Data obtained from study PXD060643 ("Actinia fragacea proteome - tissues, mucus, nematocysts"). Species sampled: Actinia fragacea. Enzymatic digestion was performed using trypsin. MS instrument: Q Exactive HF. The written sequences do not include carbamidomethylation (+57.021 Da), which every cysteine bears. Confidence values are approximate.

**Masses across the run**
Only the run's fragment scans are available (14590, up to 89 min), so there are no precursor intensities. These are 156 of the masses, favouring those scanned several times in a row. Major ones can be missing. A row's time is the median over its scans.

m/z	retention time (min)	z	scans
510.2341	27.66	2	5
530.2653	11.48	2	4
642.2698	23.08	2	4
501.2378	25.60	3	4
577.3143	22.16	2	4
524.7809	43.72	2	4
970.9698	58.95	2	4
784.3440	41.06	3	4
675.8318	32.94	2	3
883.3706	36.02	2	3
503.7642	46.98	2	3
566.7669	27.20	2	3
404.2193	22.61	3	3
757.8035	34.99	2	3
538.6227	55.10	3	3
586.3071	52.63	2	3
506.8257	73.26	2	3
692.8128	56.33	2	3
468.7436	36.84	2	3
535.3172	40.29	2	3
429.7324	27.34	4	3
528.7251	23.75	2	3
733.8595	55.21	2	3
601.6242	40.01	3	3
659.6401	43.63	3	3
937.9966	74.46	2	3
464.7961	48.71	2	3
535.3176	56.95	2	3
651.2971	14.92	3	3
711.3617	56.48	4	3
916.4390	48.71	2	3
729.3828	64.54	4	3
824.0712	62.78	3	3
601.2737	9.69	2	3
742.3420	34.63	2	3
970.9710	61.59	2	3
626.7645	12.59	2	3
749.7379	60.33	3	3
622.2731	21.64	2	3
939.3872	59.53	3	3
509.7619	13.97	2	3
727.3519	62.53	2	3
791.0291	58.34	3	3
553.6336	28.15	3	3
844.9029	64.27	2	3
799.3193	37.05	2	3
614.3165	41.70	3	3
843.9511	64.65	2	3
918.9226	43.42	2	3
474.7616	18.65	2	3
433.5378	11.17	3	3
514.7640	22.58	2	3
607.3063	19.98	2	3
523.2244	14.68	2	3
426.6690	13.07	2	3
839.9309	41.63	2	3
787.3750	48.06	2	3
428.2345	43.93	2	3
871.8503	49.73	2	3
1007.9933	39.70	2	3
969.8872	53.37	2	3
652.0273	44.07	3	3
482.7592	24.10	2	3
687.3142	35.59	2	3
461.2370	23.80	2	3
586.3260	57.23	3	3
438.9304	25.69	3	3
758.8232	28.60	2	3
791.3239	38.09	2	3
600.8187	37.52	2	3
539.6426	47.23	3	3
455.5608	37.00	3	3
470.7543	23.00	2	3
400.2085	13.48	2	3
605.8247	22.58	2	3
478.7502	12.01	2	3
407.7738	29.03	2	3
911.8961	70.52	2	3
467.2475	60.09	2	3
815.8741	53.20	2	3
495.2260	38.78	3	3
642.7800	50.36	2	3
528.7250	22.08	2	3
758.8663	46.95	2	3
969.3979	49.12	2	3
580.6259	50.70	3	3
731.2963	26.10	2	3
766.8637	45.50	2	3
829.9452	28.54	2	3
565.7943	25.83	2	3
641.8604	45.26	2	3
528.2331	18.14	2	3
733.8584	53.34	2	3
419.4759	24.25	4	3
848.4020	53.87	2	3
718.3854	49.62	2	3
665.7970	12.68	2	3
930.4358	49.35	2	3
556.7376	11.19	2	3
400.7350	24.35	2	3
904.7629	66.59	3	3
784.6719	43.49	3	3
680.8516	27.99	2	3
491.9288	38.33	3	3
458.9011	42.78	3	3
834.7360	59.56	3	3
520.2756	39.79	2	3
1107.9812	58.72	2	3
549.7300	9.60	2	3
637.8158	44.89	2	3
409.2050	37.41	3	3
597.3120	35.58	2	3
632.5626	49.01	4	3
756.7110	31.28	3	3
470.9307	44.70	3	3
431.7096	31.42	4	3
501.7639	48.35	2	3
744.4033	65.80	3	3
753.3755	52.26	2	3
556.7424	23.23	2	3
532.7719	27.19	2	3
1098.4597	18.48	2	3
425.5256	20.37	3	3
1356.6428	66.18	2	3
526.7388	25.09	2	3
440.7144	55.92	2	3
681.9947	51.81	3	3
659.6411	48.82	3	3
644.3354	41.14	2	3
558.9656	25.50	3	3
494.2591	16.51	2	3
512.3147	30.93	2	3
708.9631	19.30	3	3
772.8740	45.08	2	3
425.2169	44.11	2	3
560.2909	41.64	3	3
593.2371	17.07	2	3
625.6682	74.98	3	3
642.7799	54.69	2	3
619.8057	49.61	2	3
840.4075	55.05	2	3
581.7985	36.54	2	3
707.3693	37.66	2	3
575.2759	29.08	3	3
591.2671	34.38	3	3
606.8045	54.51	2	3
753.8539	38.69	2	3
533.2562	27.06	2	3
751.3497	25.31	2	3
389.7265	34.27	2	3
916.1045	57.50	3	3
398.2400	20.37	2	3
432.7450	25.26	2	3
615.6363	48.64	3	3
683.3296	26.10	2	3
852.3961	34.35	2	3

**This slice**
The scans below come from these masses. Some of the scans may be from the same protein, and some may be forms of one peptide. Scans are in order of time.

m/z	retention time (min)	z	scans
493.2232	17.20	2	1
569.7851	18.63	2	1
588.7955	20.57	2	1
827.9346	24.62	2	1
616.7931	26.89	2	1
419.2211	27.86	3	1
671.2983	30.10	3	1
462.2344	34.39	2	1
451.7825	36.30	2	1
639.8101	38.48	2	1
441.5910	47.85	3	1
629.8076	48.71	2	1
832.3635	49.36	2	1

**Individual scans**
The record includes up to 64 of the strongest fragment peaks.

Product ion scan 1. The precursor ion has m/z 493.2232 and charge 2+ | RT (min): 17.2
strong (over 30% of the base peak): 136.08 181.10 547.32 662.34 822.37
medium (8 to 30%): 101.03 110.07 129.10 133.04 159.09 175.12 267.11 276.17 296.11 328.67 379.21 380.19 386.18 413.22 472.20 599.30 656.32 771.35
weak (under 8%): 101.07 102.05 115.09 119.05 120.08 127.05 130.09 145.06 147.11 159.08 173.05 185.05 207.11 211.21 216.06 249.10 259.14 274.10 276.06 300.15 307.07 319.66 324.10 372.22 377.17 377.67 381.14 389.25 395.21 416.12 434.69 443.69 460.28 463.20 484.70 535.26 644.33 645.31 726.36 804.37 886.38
Suggested sequence: YCDSALTR, probability 0.99
Labelled peaks:
- 133.04: imm(C(cam))
- 136.08: imm(Y)
- 159.08: internal-SA
- 175.12: y1
- 259.14: y2-NH3
- 274.10: internal-DSA
- 276.06: internal-CD
- 276.17: y2
- 296.11: a2
- 324.10: b2
- 372.22: y3-NH3
- 389.25: y3
- 460.28: y4
- 547.32: y5
- 644.33: y6-H2O
- 645.31: y6-NH3
- 662.34: y6
- 804.37: y7-H2O
- 822.37: y7

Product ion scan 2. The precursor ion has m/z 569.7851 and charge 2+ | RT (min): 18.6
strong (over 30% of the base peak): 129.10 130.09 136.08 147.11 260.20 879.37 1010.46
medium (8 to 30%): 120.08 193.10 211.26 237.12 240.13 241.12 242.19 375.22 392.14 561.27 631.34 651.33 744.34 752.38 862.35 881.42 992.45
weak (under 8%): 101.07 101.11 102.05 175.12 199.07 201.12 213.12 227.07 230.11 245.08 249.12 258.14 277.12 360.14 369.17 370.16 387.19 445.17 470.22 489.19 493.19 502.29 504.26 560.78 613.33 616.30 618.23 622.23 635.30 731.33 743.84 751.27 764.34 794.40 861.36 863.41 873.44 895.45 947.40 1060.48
Suggested sequence: KEETFEDIK, probability 0.99
Labelled peaks:
- 101.11: a1
- 102.05: imm(E)
- 120.08: imm(F)
- 129.10: y1-H2O
- 130.09: y1-NH3
- 147.11: y1
- 240.13: b2-H2O
- 241.12: b2-NH3
- 242.19: y2-H2O
- 249.12: internal-TF
- 258.14: b2
- 260.20: y2
- 277.12: internal-FE
- 360.14: internal-EET
- 369.17: b3-H2O
- 370.16: b3-NH3
- 375.22: y3
- 387.19: b3
- 392.14: internal-FED
- 470.22: b4-H2O
- 493.19: internal-TFED
- 504.26: y4
- 560.78: p-H2O++
- 561.27: p-NH3++
- 635.30: b5
- 651.33: y5
- 752.38: y6
- 764.34: b6
- 861.36: b7-H2O
- 862.35: b7-NH3
- 863.41: y7-H2O
- 879.37: b7
- 881.42: y7
- 992.45: b8
- 1010.46: y8
Likely interfering peptide: EDTYENQIK/2 at m/z 570.26, with b2 245.08, y4 502.29, y5 631.34, y6 794.40, y7 895.45

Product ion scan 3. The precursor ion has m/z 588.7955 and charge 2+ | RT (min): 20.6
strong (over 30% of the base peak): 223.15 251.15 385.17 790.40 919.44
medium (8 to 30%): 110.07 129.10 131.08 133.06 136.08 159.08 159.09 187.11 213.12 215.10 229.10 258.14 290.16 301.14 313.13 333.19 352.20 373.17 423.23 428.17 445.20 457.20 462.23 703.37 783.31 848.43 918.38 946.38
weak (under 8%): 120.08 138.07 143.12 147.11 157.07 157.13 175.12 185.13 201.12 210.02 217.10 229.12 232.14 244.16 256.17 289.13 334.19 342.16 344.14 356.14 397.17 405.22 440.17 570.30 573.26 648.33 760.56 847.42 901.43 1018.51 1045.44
Suggested sequence: SAVESLQETGR, probability 0.99
Labelled peaks:
- 131.08: a2
- 159.08: b2
- 175.12: y1
- 232.14: y2
- 258.14: b3
- 333.19: y3
- 445.20: y4-NH3
- 462.23: y4
- 573.26: y5-NH3
- 703.37: y6
- 790.40: y7
- 901.43: y8-H2O
- 919.44: y8
- 1018.51: y9

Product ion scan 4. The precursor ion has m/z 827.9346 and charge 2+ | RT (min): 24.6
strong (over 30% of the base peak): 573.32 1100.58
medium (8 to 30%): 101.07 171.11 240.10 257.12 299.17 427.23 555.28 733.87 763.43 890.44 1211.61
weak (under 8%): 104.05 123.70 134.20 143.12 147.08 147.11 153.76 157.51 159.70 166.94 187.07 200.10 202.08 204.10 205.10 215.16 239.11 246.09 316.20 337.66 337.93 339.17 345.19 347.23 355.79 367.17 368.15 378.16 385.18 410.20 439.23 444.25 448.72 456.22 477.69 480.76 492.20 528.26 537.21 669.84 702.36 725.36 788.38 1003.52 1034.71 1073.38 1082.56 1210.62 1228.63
Suggested sequence: VAQQQPISTEPETVK, probability 0.99
Labelled peaks:
- 101.07: imm(Q)
- 143.12: a2
- 147.11: y1
- 171.11: b2
- 200.10: internal-AQ
- 257.12: internal-QQ
- 299.17: b3
- 347.23: y3
- 385.18: internal-QQQ
- 410.20: b4-NH3
- 427.23: b4
- 456.22: internal-AQQQ
- 555.28: b5
- 573.32: y5
- 669.84: y12-H2O++
- 702.36: y6
- 733.87: y13-H2O++
- 890.44: y8
- 1003.52: y9
- 1100.58: y10
- 1210.62: y11-H2O
- 1211.61: y11-NH3
- 1228.63: y11

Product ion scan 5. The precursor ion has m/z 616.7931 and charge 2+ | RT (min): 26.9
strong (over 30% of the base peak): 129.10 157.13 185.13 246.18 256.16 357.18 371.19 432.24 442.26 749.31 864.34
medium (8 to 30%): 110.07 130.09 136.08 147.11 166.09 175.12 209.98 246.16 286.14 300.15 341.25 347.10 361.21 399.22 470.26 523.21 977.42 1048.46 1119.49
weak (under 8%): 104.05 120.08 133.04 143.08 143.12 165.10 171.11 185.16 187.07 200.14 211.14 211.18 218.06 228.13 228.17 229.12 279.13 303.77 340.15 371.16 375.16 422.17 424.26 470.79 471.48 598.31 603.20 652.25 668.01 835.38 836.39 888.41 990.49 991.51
Suggested sequence: LAAIDPETCDK, probability 0.99
Labelled peaks:
- 129.10: y1-H2O
- 130.09: y1-NH3
- 133.04: imm(C(cam))
- 147.11: y1
- 157.13: a2
- 185.13: b2
- 228.17: a3
- 256.16: b3
- 300.15: internal-AID
- 371.19: internal-AAID
- 375.16: y6++
- 422.17: y3
- 523.21: y4
- 603.20: internal-PETCD
- 652.25: y5
- 749.31: y6
- 864.34: y7
- 977.42: y8
- 1048.46: y9
- 1119.49: y10

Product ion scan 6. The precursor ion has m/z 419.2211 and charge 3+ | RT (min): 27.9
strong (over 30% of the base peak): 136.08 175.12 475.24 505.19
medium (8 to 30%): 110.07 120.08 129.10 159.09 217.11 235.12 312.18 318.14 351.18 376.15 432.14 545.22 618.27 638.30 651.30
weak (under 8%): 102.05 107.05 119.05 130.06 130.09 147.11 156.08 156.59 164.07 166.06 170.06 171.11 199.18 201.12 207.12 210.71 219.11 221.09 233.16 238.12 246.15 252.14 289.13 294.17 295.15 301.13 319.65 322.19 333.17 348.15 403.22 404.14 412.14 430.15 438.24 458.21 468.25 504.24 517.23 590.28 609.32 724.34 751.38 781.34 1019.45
Suggested sequence: no confident match

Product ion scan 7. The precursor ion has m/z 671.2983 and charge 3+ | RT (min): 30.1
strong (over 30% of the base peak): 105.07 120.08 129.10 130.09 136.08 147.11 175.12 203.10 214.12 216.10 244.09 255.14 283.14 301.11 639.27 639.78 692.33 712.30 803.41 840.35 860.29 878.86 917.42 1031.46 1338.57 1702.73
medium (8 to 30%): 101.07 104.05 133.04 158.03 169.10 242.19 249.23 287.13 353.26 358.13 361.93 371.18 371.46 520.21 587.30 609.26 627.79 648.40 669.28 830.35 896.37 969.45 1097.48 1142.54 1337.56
Suggested sequence: no peptide assigned

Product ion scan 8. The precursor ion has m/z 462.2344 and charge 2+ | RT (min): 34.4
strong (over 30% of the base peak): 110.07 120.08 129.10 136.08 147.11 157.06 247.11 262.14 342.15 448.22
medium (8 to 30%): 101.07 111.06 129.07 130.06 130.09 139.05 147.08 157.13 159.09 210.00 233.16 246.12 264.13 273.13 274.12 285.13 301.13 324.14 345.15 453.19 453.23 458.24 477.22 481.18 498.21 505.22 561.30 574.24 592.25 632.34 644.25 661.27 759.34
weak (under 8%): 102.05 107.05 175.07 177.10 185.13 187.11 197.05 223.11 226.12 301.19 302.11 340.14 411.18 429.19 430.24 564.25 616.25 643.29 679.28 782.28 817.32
Suggested sequence: QYAIWDK, probability 0.99
Labelled peaks:
- 101.07: a1
- 129.10: y1-H2O
- 130.09: y1-NH3
- 136.08: imm(Y)
- 147.11: y1
- 159.09: imm(W)
- 262.14: y2
- 264.13: a2
- 274.12: b2-H2O
- 345.15: b3-H2O
- 448.22: y3
- 453.23: p-H2O++
- 458.24: b4-H2O
- 561.30: y4
- 632.34: y5
- 759.34: b6-H2O

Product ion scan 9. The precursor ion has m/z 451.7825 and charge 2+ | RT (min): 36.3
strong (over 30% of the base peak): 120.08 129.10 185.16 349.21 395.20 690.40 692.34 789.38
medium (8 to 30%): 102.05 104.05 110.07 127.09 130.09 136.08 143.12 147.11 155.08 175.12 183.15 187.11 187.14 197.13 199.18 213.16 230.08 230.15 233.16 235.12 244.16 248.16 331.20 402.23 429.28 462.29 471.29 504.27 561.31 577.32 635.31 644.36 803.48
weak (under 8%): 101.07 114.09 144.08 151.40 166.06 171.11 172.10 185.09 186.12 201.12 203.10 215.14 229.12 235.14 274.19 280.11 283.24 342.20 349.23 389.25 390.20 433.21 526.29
Suggested sequence: VIIDITTK, probability 0.99
Labelled peaks:
- 129.10: y1-H2O
- 130.09: y1-NH3
- 147.11: y1
- 185.16: a2
- 213.16: b2
- 230.15: y2-H2O
- 248.16: y2
- 331.20: y3-H2O
- 342.20: internal-IID
- 349.21: y3
- 462.29: y4
- 577.32: y5
- 690.40: y6
- 803.48: y7
Likely interfering peptide: IPGMDLTR/2 at m/z 451.74, with y1 175.12, y3 389.25, y4 504.27, y5 635.31, y6 692.34, y7 789.38

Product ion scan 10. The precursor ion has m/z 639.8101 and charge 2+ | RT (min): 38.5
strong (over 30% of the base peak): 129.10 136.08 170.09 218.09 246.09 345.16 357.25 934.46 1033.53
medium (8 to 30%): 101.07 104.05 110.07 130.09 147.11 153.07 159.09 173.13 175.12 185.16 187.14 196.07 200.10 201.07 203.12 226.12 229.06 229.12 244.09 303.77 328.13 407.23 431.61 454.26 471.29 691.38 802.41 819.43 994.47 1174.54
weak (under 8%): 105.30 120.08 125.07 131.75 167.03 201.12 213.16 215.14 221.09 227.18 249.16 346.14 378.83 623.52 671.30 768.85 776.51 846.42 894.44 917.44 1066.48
Suggested sequence: NMVDQGYNPLK, probability 0.99
Labelled peaks:
- 101.07: imm(Q)
- 104.05: imm(M)
- 129.10: y1-H2O
- 130.09: y1-NH3
- 136.08: imm(Y)
- 147.11: y1
- 218.09: a2
- 221.09: internal-GY
- 229.06: b2-NH3
- 244.09: internal-DQ
- 246.09: b2
- 328.13: b3-NH3
- 345.16: b3
- 346.14: internal-MVD
- 357.25: y3
- 454.26: y4-NH3
- 471.29: y4
- 691.38: y6
- 802.41: y7-NH3
- 819.43: y7
- 917.44: y8-NH3
- 934.46: y8
- 1033.53: y9

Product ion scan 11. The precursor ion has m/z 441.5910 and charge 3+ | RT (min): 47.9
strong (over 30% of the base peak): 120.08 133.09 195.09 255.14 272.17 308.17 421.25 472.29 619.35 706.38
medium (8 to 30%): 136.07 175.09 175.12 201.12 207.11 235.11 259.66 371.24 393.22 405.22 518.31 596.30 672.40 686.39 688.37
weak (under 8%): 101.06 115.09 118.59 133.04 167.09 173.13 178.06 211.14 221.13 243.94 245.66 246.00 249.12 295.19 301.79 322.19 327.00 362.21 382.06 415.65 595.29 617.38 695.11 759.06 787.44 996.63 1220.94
Suggested sequence: GHILPVSFTVPR, probability 0.99
Labelled peaks:
- 120.08: imm(F)
- 167.09: a2
- 173.13: internal-TV-CO
- 175.12: y1
- 195.09: b2
- 201.12: internal-TV
- 207.11: internal-SF-CO
- 211.14: internal-LP
- 221.13: internal-FT-CO
- 235.11: internal-SF
- 249.12: internal-FT
- 255.14: y2-NH3
- 259.66: b5++
- 272.17: y2
- 308.17: b3
- 371.24: y3
- 421.25: b4
- 472.29: y4
- 518.31: b5
- 617.38: b6
- 619.35: y5
- 686.39: b7-H2O
- 688.37: y6-H2O
- 706.38: y6
- 787.44: y7-H2O

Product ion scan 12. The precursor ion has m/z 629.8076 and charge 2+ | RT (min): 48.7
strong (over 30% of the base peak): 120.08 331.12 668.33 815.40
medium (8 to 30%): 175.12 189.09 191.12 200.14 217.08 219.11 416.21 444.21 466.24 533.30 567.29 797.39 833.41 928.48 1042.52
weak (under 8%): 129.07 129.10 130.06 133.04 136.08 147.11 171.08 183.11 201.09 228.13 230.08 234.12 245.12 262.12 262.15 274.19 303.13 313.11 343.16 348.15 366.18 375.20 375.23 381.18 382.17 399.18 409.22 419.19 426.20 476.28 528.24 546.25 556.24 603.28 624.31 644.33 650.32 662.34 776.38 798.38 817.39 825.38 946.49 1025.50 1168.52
Suggested sequence: TDNLFTTGFSR, probability 0.99
Labelled peaks:
- 120.08: imm(F)
- 175.12: y1
- 189.09: a2
- 200.14: internal-NL-CO
- 217.08: b2
- 228.13: internal-NL
- 230.08: internal-DN
- 245.12: y2-NH3
- 262.15: y2
- 303.13: a3
- 313.11: b3-H2O
- 331.12: b3
- 343.16: internal-DNL
- 375.20: internal-NLF
- 409.22: y3
- 416.21: a4
- 426.20: b4-H2O
- 444.21: b4
- 466.24: y4
- 567.29: y5
- 650.32: y6-H2O
- 668.33: y6
- 797.39: y7-H2O
- 798.38: y7-NH3
- 815.40: y7
- 928.48: y8
- 1025.50: y9-NH3
- 1042.52: y9

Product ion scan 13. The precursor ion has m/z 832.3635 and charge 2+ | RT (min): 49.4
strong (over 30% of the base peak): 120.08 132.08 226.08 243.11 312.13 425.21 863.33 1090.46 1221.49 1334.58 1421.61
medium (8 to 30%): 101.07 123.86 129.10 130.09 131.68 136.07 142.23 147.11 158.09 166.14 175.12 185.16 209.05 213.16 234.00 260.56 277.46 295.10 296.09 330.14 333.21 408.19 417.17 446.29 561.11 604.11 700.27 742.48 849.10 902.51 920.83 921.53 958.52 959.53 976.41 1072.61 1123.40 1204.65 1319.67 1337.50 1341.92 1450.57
Suggested sequence: not identified

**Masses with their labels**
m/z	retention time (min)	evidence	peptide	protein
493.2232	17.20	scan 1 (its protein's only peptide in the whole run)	YCDSALTR	Papilin-like (A0A6P8IU41) (rests on one peptide)
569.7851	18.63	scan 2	KEETFEDIK	Coronin (A0A6P8HXL0)
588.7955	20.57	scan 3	SAVESLQETGR	Nesprin-1-like (A0A6P8J3K3)
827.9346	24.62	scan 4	VAQQQPISTEPETVK	Nesprin-1-like (A0A6P8J3K3)
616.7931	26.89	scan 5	LAAIDPETCDK	Nesprin-1-like (A0A6P8J3K3)
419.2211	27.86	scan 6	unassigned	-
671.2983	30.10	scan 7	unassigned	-
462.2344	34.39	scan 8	QYAIWDK	Coronin (A0A6P8HXL0)
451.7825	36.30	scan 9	VIIDITTK	Nesprin-1-like (A0A6P8J3K3)
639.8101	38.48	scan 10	NMVDQGYNPLK	Angiotensin-converting enzyme (A0A6P8IMP8)
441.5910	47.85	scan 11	GHILPVSFTVPR	Coronin (A0A6P8HXL0)
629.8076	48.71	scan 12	TDNLFTTGFSR	Coronin (A0A6P8HXL0)
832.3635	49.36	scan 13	unassigned	-

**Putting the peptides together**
- Scans 2, 8, 11 and 12: 4 peptides of Coronin (LOC116293970, A0A6P8HXL0, Actinia tenebrosa). These scans cover residues 20-28, 228-238, 243-249 and 339-350 of its 484 residues.
- Scans 3, 4, 5 and 9: 4 peptides of Nesprin-1-like (LOC116308019, A0A6P8J3K3, Actinia tenebrosa). These scans cover residues 2057-2064, 9021-9035, 9242-9252 and 11029-11039 of its 13081 residues.